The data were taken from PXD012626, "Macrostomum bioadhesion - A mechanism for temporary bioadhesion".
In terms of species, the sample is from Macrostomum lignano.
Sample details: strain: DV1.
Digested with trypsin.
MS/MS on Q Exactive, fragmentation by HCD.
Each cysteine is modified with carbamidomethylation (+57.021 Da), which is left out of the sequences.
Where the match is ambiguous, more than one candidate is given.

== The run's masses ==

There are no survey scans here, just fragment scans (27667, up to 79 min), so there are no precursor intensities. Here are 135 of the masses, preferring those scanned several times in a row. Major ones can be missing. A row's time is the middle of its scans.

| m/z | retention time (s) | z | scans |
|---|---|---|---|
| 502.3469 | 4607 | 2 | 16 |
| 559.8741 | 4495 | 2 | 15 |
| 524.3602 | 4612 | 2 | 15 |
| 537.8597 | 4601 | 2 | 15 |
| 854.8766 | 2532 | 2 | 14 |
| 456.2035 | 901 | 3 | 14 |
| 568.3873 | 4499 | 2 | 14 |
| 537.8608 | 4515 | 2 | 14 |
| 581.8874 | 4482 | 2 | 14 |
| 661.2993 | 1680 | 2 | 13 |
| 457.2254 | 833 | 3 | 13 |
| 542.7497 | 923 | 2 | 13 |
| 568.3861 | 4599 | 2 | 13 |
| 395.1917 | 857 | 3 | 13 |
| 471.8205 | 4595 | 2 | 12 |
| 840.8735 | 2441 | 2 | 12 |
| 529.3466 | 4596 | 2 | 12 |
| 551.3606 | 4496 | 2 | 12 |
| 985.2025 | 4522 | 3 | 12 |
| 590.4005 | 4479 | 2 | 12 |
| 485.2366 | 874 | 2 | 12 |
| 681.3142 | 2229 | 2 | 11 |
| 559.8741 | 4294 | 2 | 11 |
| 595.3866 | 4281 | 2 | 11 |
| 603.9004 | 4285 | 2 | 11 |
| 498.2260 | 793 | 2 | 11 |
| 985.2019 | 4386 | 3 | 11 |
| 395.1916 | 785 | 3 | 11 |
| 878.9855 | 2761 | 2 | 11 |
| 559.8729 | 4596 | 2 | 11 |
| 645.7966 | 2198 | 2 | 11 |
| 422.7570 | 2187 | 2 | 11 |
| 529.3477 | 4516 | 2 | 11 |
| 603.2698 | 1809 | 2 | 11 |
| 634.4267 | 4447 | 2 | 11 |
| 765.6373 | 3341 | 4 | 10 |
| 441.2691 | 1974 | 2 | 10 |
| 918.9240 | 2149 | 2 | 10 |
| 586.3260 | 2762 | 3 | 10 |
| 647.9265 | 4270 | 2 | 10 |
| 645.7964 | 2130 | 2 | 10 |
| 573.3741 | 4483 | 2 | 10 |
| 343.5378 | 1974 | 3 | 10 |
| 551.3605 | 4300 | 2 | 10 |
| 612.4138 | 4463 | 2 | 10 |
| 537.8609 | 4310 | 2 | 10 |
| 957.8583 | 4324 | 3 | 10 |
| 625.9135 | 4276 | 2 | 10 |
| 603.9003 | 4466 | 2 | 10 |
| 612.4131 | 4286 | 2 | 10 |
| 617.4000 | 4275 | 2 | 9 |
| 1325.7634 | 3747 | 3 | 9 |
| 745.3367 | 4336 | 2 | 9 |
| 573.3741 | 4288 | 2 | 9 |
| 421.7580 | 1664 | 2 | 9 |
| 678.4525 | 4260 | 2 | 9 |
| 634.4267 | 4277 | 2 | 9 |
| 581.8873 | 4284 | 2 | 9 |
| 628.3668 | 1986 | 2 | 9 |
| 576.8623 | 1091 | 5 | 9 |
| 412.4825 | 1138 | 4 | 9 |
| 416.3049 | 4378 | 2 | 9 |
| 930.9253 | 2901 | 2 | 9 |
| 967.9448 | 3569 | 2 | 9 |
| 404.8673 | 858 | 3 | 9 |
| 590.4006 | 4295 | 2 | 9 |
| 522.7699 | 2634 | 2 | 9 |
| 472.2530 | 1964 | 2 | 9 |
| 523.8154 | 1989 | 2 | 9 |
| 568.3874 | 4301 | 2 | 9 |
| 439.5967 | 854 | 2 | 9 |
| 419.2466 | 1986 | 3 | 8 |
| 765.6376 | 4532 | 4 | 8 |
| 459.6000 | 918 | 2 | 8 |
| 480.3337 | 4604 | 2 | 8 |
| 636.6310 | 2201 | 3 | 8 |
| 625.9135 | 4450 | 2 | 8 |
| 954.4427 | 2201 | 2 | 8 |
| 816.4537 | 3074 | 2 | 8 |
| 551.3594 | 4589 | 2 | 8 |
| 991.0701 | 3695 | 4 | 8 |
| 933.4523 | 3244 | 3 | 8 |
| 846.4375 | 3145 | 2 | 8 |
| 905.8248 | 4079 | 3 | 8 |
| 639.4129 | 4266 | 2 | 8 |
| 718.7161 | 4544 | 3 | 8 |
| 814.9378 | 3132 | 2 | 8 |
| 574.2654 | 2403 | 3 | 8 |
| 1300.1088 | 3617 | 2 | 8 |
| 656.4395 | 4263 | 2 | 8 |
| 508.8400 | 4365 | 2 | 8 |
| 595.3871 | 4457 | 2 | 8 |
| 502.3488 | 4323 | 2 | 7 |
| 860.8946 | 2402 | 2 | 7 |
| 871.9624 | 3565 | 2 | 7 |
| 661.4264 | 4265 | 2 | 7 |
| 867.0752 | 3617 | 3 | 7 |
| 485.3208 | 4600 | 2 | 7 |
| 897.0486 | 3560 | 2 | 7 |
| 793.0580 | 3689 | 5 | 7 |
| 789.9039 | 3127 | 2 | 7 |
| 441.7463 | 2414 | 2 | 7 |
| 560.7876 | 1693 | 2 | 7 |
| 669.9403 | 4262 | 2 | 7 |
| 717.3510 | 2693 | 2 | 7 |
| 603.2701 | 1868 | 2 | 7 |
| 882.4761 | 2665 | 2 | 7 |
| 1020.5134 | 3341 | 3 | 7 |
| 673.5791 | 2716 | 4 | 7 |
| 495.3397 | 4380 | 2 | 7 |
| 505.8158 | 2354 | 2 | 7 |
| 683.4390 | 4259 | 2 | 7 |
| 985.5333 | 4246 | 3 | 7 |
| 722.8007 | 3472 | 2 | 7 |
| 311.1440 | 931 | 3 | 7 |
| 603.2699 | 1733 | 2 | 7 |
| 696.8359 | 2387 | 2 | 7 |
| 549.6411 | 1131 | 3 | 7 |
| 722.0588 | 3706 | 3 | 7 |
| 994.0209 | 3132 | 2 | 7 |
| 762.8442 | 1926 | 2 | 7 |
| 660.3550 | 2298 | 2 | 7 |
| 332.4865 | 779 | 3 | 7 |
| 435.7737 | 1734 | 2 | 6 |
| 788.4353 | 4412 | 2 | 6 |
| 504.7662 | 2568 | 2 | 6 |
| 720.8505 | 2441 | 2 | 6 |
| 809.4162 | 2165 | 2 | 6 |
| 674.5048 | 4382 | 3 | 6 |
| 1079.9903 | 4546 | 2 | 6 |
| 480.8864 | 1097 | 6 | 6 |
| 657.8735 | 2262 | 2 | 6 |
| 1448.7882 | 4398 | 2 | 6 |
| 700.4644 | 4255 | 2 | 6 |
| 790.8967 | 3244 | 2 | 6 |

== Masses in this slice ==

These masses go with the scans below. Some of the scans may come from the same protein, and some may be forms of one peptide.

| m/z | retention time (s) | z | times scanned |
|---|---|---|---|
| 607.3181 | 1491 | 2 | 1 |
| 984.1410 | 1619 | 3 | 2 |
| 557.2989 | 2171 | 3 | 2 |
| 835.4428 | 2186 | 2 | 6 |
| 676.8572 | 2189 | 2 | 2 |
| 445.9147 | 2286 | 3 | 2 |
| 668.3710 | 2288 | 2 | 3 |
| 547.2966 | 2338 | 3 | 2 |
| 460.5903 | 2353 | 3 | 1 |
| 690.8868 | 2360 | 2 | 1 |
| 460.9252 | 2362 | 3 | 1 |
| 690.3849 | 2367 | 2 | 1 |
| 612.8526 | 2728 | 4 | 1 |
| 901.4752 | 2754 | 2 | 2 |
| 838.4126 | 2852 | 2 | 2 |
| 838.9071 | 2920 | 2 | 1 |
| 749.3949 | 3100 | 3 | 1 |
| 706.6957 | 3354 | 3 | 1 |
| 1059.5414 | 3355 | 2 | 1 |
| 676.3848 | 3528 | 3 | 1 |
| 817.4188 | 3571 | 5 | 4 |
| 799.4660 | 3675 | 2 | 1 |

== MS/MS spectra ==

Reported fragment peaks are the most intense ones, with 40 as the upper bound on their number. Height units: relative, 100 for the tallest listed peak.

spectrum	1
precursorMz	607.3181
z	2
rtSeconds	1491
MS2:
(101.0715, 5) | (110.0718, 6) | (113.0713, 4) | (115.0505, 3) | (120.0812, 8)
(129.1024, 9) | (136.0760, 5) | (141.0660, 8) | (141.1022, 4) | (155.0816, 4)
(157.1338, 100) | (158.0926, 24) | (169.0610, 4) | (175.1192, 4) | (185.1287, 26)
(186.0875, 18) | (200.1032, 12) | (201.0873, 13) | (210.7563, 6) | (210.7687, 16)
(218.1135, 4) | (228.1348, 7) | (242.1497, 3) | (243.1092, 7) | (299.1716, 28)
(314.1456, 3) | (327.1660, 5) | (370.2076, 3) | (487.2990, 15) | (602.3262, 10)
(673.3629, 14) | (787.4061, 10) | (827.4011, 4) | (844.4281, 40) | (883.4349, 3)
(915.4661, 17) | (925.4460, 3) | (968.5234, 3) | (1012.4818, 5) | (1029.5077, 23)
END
Assignment: AINAGNADRIQA
Probability correct: 0.99
Close rivals: nothing close
Ions assigned:
157.1338: a2
844.4281: y8
299.1716: b3
185.1287: b2
158.0926: internal NA-CO
1029.5077: y10
186.0875: internal NA
915.4661: y9
487.2990: y4
673.3629: y6
201.0873: y2-NH3
200.1032: y2-H2O
602.3262: y5
787.4061: y7
228.1348: internal IN
243.1092: internal NAG
101.0715: immonium Q
1012.4818: y10-NH3
827.4011: y8-NH3
218.1135: y2
242.1497: internal IQ
370.2076: b4
883.4349: b9
314.1456: internal AGNA

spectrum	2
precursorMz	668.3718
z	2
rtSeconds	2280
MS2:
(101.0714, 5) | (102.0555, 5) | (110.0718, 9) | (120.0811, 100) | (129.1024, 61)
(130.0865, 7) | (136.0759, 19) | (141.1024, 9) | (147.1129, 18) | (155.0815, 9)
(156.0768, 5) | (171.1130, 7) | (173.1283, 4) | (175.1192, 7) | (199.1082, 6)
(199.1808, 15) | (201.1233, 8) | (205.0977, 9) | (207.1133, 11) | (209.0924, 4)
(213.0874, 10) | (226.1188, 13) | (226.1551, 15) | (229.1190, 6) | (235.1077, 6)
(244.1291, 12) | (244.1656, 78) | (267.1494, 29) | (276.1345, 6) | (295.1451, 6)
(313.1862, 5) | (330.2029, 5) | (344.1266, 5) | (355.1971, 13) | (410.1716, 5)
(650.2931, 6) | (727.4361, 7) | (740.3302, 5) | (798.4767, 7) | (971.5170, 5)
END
Assignment: FFDKAAGLLEPK
Probability correct: 0.99
Close rivals: nothing close
Ions assigned:
120.0811: immonium F
244.1656: y2
129.1024: y1-H2O
267.1494: a2
147.1129: y1
226.1551: y2-H2O
355.1971: y3-H2O
244.1291: internal DK
130.0865: y1-NH3
798.4767: y8
171.1130: internal GL
727.4361: y7
295.1451: b2
410.1716: b3
102.0555: immonium E
313.1862: internal AAGL

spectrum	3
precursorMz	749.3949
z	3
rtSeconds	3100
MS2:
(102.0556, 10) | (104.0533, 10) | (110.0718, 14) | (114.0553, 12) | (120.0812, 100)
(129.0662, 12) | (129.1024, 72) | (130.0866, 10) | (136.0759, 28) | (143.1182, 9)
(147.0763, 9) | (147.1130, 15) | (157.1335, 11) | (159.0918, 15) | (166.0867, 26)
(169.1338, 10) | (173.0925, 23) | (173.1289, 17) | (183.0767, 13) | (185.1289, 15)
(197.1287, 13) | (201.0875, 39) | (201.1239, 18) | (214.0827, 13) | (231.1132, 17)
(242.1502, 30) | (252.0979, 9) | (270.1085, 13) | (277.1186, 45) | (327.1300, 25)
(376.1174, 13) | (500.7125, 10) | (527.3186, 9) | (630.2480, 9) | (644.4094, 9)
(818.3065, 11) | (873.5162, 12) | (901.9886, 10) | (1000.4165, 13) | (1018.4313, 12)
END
Assignment: [+42.0106]-ASSGVDMELKEAITQLQQKK
Probability correct: 0.90
Close rivals: nothing close
Ions assigned:
129.1024: y1-H2O
201.0875: b2
327.1300: b4-H2O
173.0925: a2
147.1130: y1
183.0767: b2-H2O
270.1085: b3-H2O
376.1174: internal DME
873.5162: y7
114.0553: b1
104.0533: immonium M
130.0866: y1-NH3
102.0556: immonium E
901.9886: y15++
644.4094: y5

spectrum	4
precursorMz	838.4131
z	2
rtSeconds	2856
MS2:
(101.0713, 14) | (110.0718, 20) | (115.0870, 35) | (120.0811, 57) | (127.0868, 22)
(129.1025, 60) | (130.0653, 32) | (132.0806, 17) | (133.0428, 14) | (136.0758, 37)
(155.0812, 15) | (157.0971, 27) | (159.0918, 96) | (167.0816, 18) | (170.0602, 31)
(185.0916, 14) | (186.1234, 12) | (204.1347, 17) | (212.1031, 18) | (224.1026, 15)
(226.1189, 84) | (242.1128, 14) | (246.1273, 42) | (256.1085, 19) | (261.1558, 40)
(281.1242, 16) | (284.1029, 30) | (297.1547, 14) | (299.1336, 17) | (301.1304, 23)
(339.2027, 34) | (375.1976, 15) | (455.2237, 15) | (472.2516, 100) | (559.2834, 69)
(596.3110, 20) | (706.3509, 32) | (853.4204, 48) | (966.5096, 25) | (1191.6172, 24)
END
Assignment: WGGPSPQIFFSPNGGK
Probability correct: 0.99
Close rivals: nothing close
Ions assigned:
472.2516: y5
159.0918: immonium W
226.1189: internal PQ
559.2834: y6
129.1025: y1-H2O
120.0811: immonium F
853.4204: y8
261.1558: y3
339.2027: internal PQI
706.3509: y7
157.0971: internal PS-CO
966.5096: y9
1191.6172: y11
301.1304: b3
127.0868: internal GP-CO
596.3110: y11++
167.0816: internal PS-H2O
212.1031: internal PN
204.1347: y2
299.1336: internal SPN
281.1242: internal SPN-H2O
155.0812: internal GP
224.1026: internal GPS-H2O
375.1976: y4
455.2237: y5-NH3
101.0713: immonium Q
242.1128: internal GPS
185.0916: internal PS
186.1234: y2-H2O

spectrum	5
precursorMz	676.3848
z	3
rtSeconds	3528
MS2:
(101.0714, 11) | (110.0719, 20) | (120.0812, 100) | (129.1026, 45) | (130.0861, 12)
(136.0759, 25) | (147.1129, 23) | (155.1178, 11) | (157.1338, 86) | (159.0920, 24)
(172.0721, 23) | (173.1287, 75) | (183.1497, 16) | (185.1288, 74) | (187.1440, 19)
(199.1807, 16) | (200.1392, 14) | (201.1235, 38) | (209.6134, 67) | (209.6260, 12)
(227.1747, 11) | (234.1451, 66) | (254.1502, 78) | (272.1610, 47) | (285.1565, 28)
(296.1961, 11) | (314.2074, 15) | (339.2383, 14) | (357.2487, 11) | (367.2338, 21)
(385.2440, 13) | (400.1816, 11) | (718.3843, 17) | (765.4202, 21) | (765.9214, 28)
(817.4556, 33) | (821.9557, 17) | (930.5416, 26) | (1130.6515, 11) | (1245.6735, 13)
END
Assignment: LASLLGNLDSLIVNRVDSK
Probability correct: 0.99
Close rivals: nothing close
Ions assigned:
157.1338: a2
254.1502: b3-H2O
173.1287: internal SL-CO
185.1288: b2
234.1451: y2
272.1610: b3
129.1026: y1-H2O
201.1235: internal SL
817.4556: y7
285.1565: internal LGN
765.9214: y14++ 13C
930.5416: y8
172.0721: internal GN
147.1129: y1
765.4202: y14++
367.2338: b4-H2O
718.3843: y6
821.9557: y15++
199.1807: internal LL-CO
314.2074: internal SLL
385.2440: b4
1245.6735: y11
130.0861: y1-NH3
1130.6515: y10
400.1816: internal GNLD
227.1747: internal LL
296.1961: internal SLL-H2O
357.2487: a4

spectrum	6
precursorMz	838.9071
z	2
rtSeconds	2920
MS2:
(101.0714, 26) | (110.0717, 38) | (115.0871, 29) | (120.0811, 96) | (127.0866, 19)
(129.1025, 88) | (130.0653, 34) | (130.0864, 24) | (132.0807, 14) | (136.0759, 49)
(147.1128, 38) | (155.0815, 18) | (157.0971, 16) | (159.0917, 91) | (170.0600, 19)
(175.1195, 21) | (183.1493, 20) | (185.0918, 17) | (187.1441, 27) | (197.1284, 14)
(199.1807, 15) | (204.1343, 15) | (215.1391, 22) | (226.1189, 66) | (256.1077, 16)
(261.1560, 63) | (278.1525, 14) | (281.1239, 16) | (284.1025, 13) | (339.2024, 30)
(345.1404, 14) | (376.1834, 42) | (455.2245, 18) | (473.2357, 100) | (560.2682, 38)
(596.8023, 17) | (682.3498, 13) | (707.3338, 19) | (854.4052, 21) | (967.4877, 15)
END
Compared with scan 4, this peptide measures about 0.99 Da heavier. The peaks in common include that scan's y2 and y3. Shifted by that mass: scan 4's y4 to 376.1834, y5 to 473.2357, y6 to 560.2682, y7 to 707.3338, y8 to 854.4052.
Assignment: WGGPSPQIFFSPN[+0.9840]GGK
Probability correct: 0.99
Close rivals: nothing close
Ions assigned:
473.2357: y5
120.0811: immonium F
159.0917: immonium W
129.1025: y1-H2O
226.1189: internal PQ
261.1560: y3
376.1834: y4
147.1128: y1
560.2682: y6
339.2024: internal PQI
101.0714: immonium Q
130.0864: y1-NH3
854.4052: y8
127.0866: internal GP-CO
707.3338: y7
155.0815: internal GP
185.0918: internal PS
596.8023: y11++
157.0971: internal PS-CO
204.1343: y2
967.4877: y9

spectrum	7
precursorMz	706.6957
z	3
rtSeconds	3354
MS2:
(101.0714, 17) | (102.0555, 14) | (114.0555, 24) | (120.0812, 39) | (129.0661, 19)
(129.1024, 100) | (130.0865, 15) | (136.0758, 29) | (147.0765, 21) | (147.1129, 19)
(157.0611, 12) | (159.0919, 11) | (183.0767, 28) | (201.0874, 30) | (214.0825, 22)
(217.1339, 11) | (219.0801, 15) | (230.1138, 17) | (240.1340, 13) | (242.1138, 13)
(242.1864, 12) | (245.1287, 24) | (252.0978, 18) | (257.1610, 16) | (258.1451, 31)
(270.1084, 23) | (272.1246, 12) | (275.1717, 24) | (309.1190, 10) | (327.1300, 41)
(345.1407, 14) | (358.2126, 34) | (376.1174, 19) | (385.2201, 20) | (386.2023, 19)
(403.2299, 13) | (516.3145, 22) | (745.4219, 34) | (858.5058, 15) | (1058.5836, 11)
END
Against scan 3, this peptide measures about 128.10 Da lighter. Recurring here: that scan's b1, b2 and y1. Moved by the same mass: scan 3's y5 to 516.3145 (y4 here), y7 to 745.4219 (y6 here).
Assignment: [+42.0106]-ASSGVDMELKEAITQLQQK
Probability correct: 0.99
Close rivals: nothing close
Ions assigned:
129.1024: y1-H2O
327.1300: b4-H2O
745.4219: y6
258.1451: y2-NH3
201.0874: b2
183.0767: b2-H2O
114.0555: b1
275.1717: y2
270.1084: b3-H2O
516.3145: y4
385.2201: y3-H2O
376.1174: internal DME
147.1129: y1
386.2023: y3-NH3
101.0714: immonium Q
230.1138: internal TQ
257.1610: y2-H2O
858.5058: y7
130.0865: y1-NH3
102.0555: immonium E
345.1407: b4
403.2299: y3
242.1864: internal LK
272.1246: internal GVD
1058.5836: y9

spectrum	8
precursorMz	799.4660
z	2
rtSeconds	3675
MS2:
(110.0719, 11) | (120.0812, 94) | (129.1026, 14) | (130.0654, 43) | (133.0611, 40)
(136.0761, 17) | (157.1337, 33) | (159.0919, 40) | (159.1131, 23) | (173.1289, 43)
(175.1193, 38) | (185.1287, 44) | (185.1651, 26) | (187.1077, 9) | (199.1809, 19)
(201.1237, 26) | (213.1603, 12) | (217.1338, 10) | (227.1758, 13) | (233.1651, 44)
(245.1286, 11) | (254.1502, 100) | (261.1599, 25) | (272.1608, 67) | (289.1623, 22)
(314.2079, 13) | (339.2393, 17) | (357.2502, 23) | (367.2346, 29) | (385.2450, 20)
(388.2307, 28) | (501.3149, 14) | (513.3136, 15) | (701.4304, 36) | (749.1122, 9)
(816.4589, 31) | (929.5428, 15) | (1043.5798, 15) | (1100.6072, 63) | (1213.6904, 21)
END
Against scan 5, the neutral mass is about 429.22 Da lighter. The peaks in common include scan 5's b2, b3 and b4. Moved by the same mass: that scan's y6 to 289.1623 (y2 here), y7 to 388.2307 (y3 here), y8 to 501.3149 (y4 here), y10 to 701.4304 (y6 here), y11 to 816.4589 (y7 here).
Assignment: LASLLGNLDSLIVNR
Probability correct: 0.99
Close rivals: nothing close
Ions assigned:
254.1502: b3-H2O
272.1608: b3
1100.6072: y10
185.1287: b2
173.1289: internal SL-CO
175.1193: y1
701.4304: y6
157.1337: a2
816.4589: y7
367.2346: b4-H2O
388.2307: y3
201.1237: internal SL
185.1651: internal IV-CO
357.2502: a4
289.1623: y2
1213.6904: y11
385.2450: b4
199.1809: internal LL-CO
1043.5798: y9
929.5428: y8
501.3149: y4
314.2079: internal SLL
227.1758: internal LL
213.1603: internal IV

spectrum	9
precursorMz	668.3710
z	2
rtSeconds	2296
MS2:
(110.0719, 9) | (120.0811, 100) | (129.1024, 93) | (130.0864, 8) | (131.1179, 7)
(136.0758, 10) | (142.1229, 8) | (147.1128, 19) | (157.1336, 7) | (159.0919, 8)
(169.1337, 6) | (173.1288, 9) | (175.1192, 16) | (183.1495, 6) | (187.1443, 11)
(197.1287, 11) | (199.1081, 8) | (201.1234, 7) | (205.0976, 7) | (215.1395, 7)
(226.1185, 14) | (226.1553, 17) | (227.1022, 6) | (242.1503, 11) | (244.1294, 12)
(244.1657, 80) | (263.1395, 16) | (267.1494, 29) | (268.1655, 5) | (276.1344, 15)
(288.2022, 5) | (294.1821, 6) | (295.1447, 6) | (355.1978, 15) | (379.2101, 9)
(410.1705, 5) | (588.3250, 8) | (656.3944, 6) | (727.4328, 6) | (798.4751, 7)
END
Same precursor as scan 2 and at about the same time. Recurring here: scan 2's b2, b3, y1, y2, y7 and y8.
Assignment: FFDKAAGLLEPK
Probability correct: 0.99
Close rivals: nothing close
Ions assigned:
120.0811: immonium F
129.1024: y1-H2O
244.1657: y2
267.1494: a2
147.1128: y1
226.1553: y2-H2O
355.1978: y3-H2O
244.1294: internal DK
242.1503: internal AGL
199.1081: internal EP-CO
130.0864: y1-NH3
798.4751: y8
295.1447: b2
227.1022: internal EP
727.4328: y7
656.3944: y6
410.1705: b3

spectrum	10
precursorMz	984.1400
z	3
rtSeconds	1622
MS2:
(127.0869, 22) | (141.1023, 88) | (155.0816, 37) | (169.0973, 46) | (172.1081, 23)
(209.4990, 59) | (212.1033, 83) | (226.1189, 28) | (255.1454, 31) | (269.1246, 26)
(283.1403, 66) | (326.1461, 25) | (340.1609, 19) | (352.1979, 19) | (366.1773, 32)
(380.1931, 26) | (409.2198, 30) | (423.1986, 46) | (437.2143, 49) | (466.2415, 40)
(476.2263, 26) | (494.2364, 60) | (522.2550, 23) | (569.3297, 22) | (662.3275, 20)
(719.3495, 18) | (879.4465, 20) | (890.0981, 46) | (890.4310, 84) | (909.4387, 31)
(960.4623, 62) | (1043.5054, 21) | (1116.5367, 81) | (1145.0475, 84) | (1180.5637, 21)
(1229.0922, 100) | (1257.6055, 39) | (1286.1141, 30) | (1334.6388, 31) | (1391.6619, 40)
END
Assignment: APGGPGGPAGPGGRPGGPGPSTGGGPGGGGPGGFGRQ
Probability correct: 0.90
Close rivals: nothing close
Ions assigned:
1229.0922: y30++
141.1023: a2
1145.0475: y28++
212.1033: internal PGG
1116.5367: y27++
283.1403: b4
960.4623: y36+++
494.2364: b7
437.2143: b6
169.0973: b2
423.1986: internal PGGPGG
1391.6619: y35++
466.2415: a7
1257.6055: y31++
155.0816: internal PG
366.1773: internal PGGPG
1334.6388: y33++
255.1454: a4
1286.1141: y32++
409.2198: a6
226.1189: b3
380.1931: b5
476.2263: b7-H2O
269.1246: internal GGPG
326.1461: internal PGGGG
522.2550: y12++
127.0869: internal PG-CO
1043.5054: y12
1180.5637: y29++
662.3275: b9
352.1979: a5
719.3495: b10

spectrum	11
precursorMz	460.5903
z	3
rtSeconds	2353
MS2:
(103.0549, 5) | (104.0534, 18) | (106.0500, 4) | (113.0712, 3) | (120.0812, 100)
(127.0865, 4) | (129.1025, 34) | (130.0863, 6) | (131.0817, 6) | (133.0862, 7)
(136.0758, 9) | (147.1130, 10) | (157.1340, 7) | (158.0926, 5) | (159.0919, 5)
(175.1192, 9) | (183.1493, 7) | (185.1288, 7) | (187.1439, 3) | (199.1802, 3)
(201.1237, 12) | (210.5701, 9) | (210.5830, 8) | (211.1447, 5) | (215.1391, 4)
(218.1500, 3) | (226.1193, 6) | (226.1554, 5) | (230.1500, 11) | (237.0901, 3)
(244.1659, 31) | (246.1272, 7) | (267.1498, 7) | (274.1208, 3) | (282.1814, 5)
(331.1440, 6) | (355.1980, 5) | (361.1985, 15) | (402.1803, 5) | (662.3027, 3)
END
Assignment: FFDKAATLLEPK
Probability correct: 0.60
Close rivals: nothing close
Ions assigned:
120.0812: immonium F
129.1025: y1-H2O
244.1659: y2
147.1130: y1
267.1498: a2
130.0863: y1-NH3
355.1980: y3-H2O
226.1554: y2-H2O

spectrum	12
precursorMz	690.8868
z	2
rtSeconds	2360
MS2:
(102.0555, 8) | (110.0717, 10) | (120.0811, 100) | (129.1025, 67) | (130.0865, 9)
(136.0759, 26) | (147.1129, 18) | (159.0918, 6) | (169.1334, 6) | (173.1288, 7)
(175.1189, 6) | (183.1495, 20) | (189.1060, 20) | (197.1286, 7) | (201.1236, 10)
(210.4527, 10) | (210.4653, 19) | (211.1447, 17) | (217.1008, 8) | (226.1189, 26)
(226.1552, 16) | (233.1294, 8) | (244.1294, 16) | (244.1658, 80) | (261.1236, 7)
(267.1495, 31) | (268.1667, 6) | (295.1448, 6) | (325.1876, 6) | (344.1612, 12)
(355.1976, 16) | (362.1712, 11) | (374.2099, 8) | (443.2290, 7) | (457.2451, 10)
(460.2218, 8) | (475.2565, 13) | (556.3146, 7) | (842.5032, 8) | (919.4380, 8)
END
Assignment: FFDKAATLLEPK at M+1
Probability correct: 0.70
Close rivals: nothing close
Ions assigned:
120.0811: immonium F
244.1658: y2
129.1025: y1-H2O
267.1495: a2
226.1189: internal AAT-H2O
147.1129: y1
244.1294: internal AAT
226.1552: y2-H2O
355.1976: y3-H2O
130.0865: y1-NH3
842.5032: y8
102.0555: immonium E
295.1448: b2

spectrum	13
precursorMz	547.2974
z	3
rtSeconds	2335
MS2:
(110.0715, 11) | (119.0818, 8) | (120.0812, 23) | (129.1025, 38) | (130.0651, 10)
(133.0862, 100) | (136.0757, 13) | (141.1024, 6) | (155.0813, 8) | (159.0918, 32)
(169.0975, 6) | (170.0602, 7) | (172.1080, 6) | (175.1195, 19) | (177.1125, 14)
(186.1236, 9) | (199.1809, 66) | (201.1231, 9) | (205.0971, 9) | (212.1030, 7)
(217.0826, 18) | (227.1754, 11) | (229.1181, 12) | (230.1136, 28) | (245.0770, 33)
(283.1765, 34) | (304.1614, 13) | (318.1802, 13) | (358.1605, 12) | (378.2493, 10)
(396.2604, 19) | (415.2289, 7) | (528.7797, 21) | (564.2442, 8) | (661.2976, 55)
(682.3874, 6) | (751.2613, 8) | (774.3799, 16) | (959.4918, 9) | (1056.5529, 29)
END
Assignment: LIDELPGKLPMEER
Probability correct: 0.99
Close rivals: nothing close
Ions assigned:
199.1809: a2
661.2976: y5
283.1765: internal PGK
1056.5529: y9
528.7797: y9++
175.1195: y1
396.2604: internal LPGK
774.3799: y6
304.1614: y2
358.1605: internal IDE
227.1754: b2
959.4918: y8
564.2442: y4

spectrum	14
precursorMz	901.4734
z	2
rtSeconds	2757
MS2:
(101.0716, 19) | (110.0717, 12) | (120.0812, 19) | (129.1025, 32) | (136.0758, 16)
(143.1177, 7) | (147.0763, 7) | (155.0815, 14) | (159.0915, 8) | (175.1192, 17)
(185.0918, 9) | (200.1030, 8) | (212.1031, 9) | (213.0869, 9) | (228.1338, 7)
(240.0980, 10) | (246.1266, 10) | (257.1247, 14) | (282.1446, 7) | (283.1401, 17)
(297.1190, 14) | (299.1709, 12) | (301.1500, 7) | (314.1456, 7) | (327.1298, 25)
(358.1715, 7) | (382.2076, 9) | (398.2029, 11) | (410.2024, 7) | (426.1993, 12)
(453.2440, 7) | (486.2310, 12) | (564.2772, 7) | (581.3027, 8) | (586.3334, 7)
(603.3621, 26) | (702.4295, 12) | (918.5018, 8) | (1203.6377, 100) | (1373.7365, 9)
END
Assignment: ATQQGLPSTSEVPALFR
Probability correct: 0.99
Close rivals: nothing close
Ions assigned:
1203.6377: y11
603.3621: y5
120.0812: immonium F
101.0716: immonium Q
283.1401: b3-H2O
175.1192: y1
155.0815: b2-H2O
257.1247: internal QQ
702.4295: y6
486.2310: b5
299.1709: internal QGL
1373.7365: y13
185.0918: internal PS
918.5018: y8
581.3027: b6-H2O
358.1715: internal TQQ
314.1456: internal QQG
301.1500: b3
586.3334: y5-NH3

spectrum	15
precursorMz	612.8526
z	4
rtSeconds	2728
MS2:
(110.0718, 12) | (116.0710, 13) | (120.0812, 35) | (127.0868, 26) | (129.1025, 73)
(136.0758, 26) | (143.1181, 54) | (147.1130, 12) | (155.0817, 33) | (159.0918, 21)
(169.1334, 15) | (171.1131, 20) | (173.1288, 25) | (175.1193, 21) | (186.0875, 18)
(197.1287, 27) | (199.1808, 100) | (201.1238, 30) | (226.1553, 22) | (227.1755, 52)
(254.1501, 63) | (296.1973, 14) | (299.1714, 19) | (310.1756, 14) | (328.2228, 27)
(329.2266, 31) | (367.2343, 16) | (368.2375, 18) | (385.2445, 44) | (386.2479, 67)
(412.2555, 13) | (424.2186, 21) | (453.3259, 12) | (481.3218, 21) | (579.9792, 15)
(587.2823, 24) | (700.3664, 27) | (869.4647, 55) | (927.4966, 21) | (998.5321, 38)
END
Assignment: GILSIVKPCNHVLEVTFPIRR
Probability correct: 0.60
Close rivals: nothing close
Ions assigned:
869.4647: y14++
143.1181: a2
120.0812: immonium F
175.1193: y1
171.1131: b2
579.9792: y14+++
110.0718: immonium H

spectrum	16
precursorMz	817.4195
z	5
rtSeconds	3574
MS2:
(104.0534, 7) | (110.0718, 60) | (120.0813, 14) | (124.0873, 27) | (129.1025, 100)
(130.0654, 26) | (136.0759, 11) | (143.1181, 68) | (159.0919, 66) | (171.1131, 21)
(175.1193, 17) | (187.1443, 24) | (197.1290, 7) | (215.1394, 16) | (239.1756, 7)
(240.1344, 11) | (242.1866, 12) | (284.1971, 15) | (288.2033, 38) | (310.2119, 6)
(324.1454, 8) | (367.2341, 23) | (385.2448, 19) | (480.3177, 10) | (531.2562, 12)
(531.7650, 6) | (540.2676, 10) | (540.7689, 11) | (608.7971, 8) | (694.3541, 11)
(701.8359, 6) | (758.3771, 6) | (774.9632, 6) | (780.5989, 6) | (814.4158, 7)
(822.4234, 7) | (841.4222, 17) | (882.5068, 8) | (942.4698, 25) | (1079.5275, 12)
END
Assignment: no peptide assigned

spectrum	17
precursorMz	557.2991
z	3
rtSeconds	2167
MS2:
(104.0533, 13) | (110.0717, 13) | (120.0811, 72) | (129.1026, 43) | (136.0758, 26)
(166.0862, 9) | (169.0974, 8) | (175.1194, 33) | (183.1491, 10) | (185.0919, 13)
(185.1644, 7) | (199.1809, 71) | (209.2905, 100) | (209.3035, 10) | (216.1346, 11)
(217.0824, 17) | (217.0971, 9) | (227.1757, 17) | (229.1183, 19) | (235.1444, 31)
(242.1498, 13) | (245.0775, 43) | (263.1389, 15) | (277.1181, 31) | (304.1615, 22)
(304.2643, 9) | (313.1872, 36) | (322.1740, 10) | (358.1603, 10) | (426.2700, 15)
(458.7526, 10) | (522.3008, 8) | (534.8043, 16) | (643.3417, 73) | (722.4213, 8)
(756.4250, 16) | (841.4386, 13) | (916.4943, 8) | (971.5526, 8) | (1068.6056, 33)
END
Assignment: LIDEMPSKIPIEER
Probability correct: 0.99
Close rivals: nothing close
Ions assigned:
643.3417: y5
199.1809: a2
313.1872: internal PSK
1068.6056: y9
175.1194: y1
304.1615: y2
227.1757: b2
756.4250: y6
534.8043: y9++
426.2700: internal PSKI
104.0533: immonium M
358.1603: internal IDE
322.1740: y5++
971.5526: y8

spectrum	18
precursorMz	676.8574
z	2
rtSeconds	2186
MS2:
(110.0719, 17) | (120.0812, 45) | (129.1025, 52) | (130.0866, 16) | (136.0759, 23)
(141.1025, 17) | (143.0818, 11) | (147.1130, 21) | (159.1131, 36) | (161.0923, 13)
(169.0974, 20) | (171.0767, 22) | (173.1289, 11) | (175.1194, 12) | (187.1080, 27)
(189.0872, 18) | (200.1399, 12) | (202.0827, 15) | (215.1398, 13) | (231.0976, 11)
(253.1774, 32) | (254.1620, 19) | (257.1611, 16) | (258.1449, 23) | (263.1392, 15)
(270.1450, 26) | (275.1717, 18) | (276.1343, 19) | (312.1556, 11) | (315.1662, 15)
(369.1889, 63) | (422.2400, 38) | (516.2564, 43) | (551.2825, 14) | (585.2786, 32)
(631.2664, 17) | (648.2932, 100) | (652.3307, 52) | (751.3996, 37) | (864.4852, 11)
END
Assignment: VSTSNLVTEFQK
Probability correct: 0.99
Close rivals: nothing close
Ions assigned:
129.1025: y1-H2O
652.3307: y5
120.0812: immonium F
422.2400: y3
751.3996: y6
159.1131: a2
187.1080: b2
270.1450: b3-H2O
258.1449: y2-NH3
171.0767: internal ST-H2O
147.1130: y1
169.0974: b2-H2O
276.1343: internal FQ
275.1717: y2
189.0872: internal ST
257.1611: y2-H2O
130.0866: y1-NH3
202.0827: internal SN
315.1662: internal SNL
551.2825: y4
161.0923: internal ST-CO
231.0976: internal TE
864.4852: y7

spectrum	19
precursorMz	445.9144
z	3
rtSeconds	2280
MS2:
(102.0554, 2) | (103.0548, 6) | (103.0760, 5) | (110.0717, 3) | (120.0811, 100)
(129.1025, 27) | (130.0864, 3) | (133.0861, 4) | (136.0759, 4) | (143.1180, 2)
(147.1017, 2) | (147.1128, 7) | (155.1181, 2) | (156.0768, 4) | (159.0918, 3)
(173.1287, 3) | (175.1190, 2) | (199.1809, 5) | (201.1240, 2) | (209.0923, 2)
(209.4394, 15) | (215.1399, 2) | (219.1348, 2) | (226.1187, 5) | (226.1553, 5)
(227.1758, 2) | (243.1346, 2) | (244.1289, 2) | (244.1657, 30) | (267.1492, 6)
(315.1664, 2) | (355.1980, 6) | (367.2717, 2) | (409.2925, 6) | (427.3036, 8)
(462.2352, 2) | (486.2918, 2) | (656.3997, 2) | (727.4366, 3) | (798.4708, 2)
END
Same neutral mass as scan 9, at another charge and at about the same time. Recurring here: scan 9's y1, y2, y6, y7 and y8.
Assignment: FFDKAAGLLEPK
Probability correct: 0.99
Close rivals: nothing close
Ions assigned:
120.0811: immonium F
244.1657: y2
129.1025: y1-H2O
147.1128: y1
267.1492: a2
355.1980: y3-H2O
226.1553: y2-H2O
199.1809: internal LL-CO
130.0864: y1-NH3
727.4366: y7
486.2918: y4
244.1289: internal DK
798.4708: y8
656.3997: y6
243.1346: internal LE
102.0554: immonium E
227.1758: internal LL
215.1399: internal LE-CO
315.1664: internal DKA
462.2352: internal FDKA

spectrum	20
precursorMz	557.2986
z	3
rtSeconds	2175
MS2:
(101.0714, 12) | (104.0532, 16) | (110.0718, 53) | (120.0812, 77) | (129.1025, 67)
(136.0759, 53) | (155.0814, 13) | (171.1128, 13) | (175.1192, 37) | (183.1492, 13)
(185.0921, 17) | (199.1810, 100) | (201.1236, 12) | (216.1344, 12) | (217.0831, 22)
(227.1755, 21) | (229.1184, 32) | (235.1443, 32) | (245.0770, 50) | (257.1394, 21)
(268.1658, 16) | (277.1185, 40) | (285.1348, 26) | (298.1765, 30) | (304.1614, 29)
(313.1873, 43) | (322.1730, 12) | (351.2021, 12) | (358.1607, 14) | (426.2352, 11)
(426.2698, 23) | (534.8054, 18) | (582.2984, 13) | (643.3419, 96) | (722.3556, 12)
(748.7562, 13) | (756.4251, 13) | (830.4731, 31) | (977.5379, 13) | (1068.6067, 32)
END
The same precursor as scan 17 and at about the same time. The peaks in common include that scan's b2, y1, y2, y5, y5++, y6, y9 and y9++.
Assignment: LIDEMPSKIPIEER
Probability correct: 0.90
Close rivals: nothing close
Ions assigned:
199.1810: a2
643.3419: y5
313.1873: internal PSK
175.1192: y1
1068.6067: y9
304.1614: y2
426.2698: internal PSKI
227.1755: b2
534.8054: y9++
104.0532: immonium M
358.1607: internal IDE
756.4251: y6
722.3556: y12++
322.1730: y5++

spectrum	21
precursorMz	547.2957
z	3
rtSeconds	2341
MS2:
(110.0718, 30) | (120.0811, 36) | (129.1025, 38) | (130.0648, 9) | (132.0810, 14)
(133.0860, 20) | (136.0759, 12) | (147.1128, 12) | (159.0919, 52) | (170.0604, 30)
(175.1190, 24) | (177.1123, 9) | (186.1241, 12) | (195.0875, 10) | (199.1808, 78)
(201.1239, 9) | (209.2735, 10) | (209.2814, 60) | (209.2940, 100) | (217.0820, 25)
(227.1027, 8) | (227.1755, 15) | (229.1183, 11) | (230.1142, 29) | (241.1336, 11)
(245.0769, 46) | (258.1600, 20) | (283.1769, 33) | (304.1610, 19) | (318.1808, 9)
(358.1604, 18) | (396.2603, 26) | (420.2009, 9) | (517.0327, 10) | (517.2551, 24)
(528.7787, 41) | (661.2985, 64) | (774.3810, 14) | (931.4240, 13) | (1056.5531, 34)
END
The same precursor as scan 13 and at about the same time. Recurring here: scan 13's b2, y1, y2, y5, y6, y9 and y9++.
Assignment: LIDELPGKLPMEER
Probability correct: 0.90
Close rivals: nothing close
Ions assigned:
199.1808: a2
661.2985: y5
528.7787: y9++
1056.5531: y9
283.1769: internal PGK
396.2603: internal LPGK
175.1190: y1
304.1610: y2
358.1604: internal IDE
227.1755: b2
774.3810: y6

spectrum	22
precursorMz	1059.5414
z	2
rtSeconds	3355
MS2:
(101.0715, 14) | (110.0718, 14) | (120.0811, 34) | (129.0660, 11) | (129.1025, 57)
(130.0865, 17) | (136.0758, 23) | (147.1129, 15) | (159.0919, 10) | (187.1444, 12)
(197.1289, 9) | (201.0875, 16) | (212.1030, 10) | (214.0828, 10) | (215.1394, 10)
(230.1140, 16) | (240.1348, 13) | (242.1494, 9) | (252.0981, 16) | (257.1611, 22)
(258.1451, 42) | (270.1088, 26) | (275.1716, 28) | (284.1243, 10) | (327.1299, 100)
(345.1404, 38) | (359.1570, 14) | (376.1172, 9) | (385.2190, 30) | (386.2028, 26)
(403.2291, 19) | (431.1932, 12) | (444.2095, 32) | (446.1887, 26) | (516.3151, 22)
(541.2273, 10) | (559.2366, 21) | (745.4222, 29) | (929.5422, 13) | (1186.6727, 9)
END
Same neutral mass as scan 7, at another charge and at about the same time. Shared peaks include that scan's b2, b4, y1, y2, y3, y4 and y6.
Assignment: [+42.0106]-ASSGVDMELKEAITQLQQK
Probability correct: 0.99
Close rivals: nothing close
Ions assigned:
327.1299: b4-H2O
129.1025: y1-H2O
258.1451: y2-NH3
345.1404: b4
444.2095: b5
385.2190: y3-H2O
745.4222: y6
275.1716: y2
386.2028: y3-NH3
270.1088: b3-H2O
257.1611: y2-H2O
516.3151: y4
559.2366: b6
403.2291: y3
130.0865: y1-NH3
201.0875: b2
230.1140: internal TQ
147.1129: y1
101.0715: immonium Q
359.1570: internal SGVD
929.5422: y8
187.1444: internal IT-CO
541.2273: b6-H2O
215.1394: internal IT
212.1030: internal TQ-H2O
197.1289: internal IT-H2O
242.1494: internal QL
1186.6727: y10
376.1172: internal DME

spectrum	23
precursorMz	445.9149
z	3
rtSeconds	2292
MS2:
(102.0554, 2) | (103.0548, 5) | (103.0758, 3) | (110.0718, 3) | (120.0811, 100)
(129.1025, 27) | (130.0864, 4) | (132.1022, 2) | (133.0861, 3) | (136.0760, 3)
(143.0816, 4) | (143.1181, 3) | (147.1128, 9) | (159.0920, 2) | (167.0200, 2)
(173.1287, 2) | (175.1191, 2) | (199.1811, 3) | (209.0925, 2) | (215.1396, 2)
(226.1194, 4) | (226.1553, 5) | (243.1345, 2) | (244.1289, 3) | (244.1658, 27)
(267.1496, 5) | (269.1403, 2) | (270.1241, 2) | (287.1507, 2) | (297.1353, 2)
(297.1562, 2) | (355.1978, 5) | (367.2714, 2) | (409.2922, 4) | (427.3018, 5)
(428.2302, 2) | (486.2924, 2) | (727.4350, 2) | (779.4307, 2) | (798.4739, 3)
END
The same precursor as scan 19 and at about the same time. Recurring here: scan 19's y1, y2, y4, y7 and y8.
Assignment: FFDKAAGLLEPK
Probability correct: 0.90
Close rivals: nothing close
Ions assigned:
120.0811: immonium F
129.1025: y1-H2O
244.1658: y2
147.1128: y1
355.1978: y3-H2O
267.1496: a2
226.1553: y2-H2O
130.0864: y1-NH3
143.0816: internal AA
244.1289: internal DK
798.4739: y8
243.1345: internal LE
215.1396: internal LE-CO
727.4350: y7
102.0554: immonium E
486.2924: y4

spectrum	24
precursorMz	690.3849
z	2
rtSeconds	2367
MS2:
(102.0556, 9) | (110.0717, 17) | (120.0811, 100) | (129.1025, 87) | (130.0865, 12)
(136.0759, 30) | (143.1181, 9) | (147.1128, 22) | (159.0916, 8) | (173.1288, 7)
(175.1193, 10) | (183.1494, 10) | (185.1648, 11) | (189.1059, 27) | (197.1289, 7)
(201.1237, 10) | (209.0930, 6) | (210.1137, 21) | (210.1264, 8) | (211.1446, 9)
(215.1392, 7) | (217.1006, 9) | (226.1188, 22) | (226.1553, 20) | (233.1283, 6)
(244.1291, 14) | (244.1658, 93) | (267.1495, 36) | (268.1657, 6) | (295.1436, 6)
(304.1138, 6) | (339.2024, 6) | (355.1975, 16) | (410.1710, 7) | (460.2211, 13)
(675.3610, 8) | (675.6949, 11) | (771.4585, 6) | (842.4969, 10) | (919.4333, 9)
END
Assignment: FFDKAATLLEPK
Probability correct: 0.99
Close rivals: nothing close
Ions assigned:
120.0811: immonium F
244.1658: y2
129.1025: y1-H2O
267.1495: a2
147.1128: y1
226.1553: y2-H2O
355.1975: y3-H2O
244.1291: internal DK
130.0865: y1-NH3
842.4969: y8
102.0556: immonium E
197.1289: internal TL-H2O
410.1710: b3
215.1392: internal TL
295.1436: b2
771.4585: y7

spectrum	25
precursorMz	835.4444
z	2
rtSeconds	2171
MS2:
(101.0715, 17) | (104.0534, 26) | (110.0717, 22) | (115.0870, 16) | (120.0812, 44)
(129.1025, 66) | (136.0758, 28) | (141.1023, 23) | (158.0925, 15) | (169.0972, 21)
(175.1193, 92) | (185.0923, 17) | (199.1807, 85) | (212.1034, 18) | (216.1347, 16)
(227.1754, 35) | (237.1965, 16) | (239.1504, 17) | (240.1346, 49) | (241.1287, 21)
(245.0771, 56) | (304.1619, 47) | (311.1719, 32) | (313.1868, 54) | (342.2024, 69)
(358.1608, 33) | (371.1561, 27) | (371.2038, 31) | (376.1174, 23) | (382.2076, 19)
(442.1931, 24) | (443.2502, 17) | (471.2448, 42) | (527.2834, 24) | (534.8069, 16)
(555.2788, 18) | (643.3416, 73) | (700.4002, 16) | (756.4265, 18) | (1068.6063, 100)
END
The same neutral mass as scan 20, at another charge and at about the same time. Shared peaks include scan 20's b2, y1, y2, y5, y6, y9 and y9++.
Assignment: LIDEMPSKIPIEER
Probability correct: 0.99
Close rivals: nothing close
Ions assigned:
1068.6063: y9
175.1193: y1
199.1807: a2
643.3416: y5
342.2024: b3
245.0771: internal DE
313.1868: internal PSK
304.1619: y2
471.2448: b4
227.1754: b2
358.1608: internal IDE
104.0534: immonium M
376.1174: internal DEM
756.4265: y6
443.2502: a4
185.0923: internal PS
216.1347: internal SK
534.8069: y9++
158.0925: y1-NH3

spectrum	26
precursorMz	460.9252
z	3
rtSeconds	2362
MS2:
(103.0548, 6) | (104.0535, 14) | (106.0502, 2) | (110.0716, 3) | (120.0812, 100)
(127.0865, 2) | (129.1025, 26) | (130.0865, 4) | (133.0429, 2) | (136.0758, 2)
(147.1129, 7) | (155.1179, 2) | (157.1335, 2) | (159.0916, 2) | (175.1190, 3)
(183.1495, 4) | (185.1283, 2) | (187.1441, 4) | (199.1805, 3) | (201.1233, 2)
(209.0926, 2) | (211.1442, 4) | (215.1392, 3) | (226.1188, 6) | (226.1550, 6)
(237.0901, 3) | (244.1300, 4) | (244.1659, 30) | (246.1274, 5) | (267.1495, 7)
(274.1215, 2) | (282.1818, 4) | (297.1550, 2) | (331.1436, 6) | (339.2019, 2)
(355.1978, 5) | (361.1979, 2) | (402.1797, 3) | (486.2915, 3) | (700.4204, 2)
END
Assignment: FFDKAATLLEPK at M+1
Probability correct: 0.85
Close rivals: nothing close
Ions assigned:
120.0812: immonium F
244.1659: y2
129.1025: y1-H2O
267.1495: a2
147.1129: y1
226.1550: y2-H2O
355.1978: y3-H2O
187.1441: internal TL-CO
130.0865: y1-NH3
244.1300: internal DK
486.2915: y4
215.1392: internal TL
700.4204: y6

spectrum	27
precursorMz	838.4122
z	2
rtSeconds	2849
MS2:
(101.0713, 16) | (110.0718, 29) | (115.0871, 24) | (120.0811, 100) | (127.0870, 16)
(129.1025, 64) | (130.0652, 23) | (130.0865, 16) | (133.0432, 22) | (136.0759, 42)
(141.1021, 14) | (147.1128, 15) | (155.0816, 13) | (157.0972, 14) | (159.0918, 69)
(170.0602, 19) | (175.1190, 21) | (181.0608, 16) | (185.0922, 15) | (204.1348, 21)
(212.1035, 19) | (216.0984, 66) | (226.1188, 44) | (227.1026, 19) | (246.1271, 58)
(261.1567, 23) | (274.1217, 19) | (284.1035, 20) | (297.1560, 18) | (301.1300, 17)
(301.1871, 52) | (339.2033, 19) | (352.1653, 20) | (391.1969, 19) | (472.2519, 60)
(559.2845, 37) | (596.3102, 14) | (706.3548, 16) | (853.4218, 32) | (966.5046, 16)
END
Same precursor as scan 4 and at about the same time. Recurring here: that scan's y2, y3, y5, y6, y7, y8, y9 and y11++.
Assignment: WGGPSPQIFFSPNGGK
Probability correct: 0.99
Close rivals: nothing close
Ions assigned:
120.0811: immonium F
159.0918: immonium W
129.1025: y1-H2O
472.2519: y5
559.2845: y6
853.4218: y8
261.1567: y3
204.1348: y2
212.1035: internal GGP
339.2033: internal PQI
301.1300: b3
101.0713: immonium Q
966.5046: y9
706.3548: y7
130.0865: y1-NH3
147.1128: y1
596.3102: y11++

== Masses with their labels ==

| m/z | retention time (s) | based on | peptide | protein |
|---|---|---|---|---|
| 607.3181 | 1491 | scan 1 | AINAGNADRIQA | a variant or close relative of glutamate dehydrogenase [NAD(P)(+)] (A0A267G5X9) |
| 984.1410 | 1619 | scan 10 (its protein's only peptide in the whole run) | APGGPGGPAGPGGRPGGPGPSTGGGPGGGGPGGFGRQ | 40S ribosomal protein S26 (A0A267E2C9) (rests on one peptide) |
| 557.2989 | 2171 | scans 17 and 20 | LIDEMPSKIPIEER | a variant or close relative of glutamate dehydrogenase [NAD(P)(+)] (A0A267G5X9) |
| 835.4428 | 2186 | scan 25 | LIDEMPSKIPIEER | a variant or close relative of glutamate dehydrogenase [NAD(P)(+)] (A0A267G5X9) |
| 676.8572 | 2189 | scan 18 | VSTSNLVTEFQK | Uncharacterized protein (A0A267E9E5) |
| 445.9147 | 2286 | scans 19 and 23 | FFDKAAGLLEPK | a variant or close relative of glutamate dehydrogenase [NAD(P)(+)] (A0A267G5X9) |
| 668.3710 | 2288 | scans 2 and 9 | FFDKAAGLLEPK | a variant or close relative of glutamate dehydrogenase [NAD(P)(+)] (A0A267G5X9) |
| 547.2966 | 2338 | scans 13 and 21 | LIDELPGKLPMEER | glutamate dehydrogenase [NAD(P)(+)] (A0A267G5X9) |
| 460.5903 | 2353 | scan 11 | FFDKAATLLEPK (uncertain) | glutamate dehydrogenase [NAD(P)(+)] (A0A267G5X9), if the peptide is right |
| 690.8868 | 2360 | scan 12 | FFDKAATLLEPK at M+1 (uncertain) | glutamate dehydrogenase [NAD(P)(+)] (A0A267G5X9), if the peptide is right |
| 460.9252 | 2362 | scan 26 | FFDKAATLLEPK at M+1 | glutamate dehydrogenase [NAD(P)(+)] (A0A267G5X9) |
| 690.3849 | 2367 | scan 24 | FFDKAATLLEPK | glutamate dehydrogenase [NAD(P)(+)] (A0A267G5X9) |
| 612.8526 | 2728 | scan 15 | GILSIVKPCNHVLEVTFPIRR (uncertain) | glutamate dehydrogenase [NAD(P)(+)] (A0A267G5X9), if the peptide is right |
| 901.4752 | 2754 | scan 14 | ATQQGLPSTSEVPALFR | Uncharacterized protein (A0A267E9E5) |
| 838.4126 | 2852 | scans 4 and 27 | WGGPSPQIFFSPNGGK | Uncharacterized protein (A0A267E9E5) |
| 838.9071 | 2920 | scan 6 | WGGPSPQIFFSPN[+0.9840]GGK | Uncharacterized protein (A0A267E9E5) |
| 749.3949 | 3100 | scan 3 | [+42.0106]-ASSGVDMELKEAITQLQQKK | Prefoldin subunit 1 (A0A267GK96) |
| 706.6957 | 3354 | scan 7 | [+42.0106]-ASSGVDMELKEAITQLQQK | Prefoldin subunit 1 (A0A267GK96) |
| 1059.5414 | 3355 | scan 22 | [+42.0106]-ASSGVDMELKEAITQLQQK | Prefoldin subunit 1 (A0A267GK96) |
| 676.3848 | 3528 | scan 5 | LASLLGNLDSLIVNRVDSK | Beta-galactosidase (A0A1I8HPV3) |
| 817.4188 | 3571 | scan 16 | unknown | - |
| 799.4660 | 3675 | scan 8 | LASLLGNLDSLIVNR | Beta-galactosidase (A0A1I8HPV3) |

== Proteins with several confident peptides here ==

- Scans 1, 2, 9, 13, 17, 19, 20, 21, 23, 24, 25 and 26: 5 peptides of glutamate dehydrogenase [NAD(P)(+)] (BOX15_Mlig011448g1, A0A267G5X9) or of its close relatives. Scans 11, 12 and 15 may belong here too.
- Scans 3, 7 and 22: 2 peptides of Prefoldin subunit 1 (BOX15_Mlig007696g2, A0A267GK96). These scans cover residues 2-21 of its 123 residues.
- Scans 4, 6, 14, 18 and 27: 3 peptides of Uncharacterized protein (BOX15_Mlig025564g2, A0A267E9E5). These scans cover residues 53-69, 128-139 and 176-191 of its 214 residues.
- Scans 5 and 8: 2 peptides of Beta-galactosidase (A0A1I8HPV3). These scans cover residues 388-406 of its 689 residues.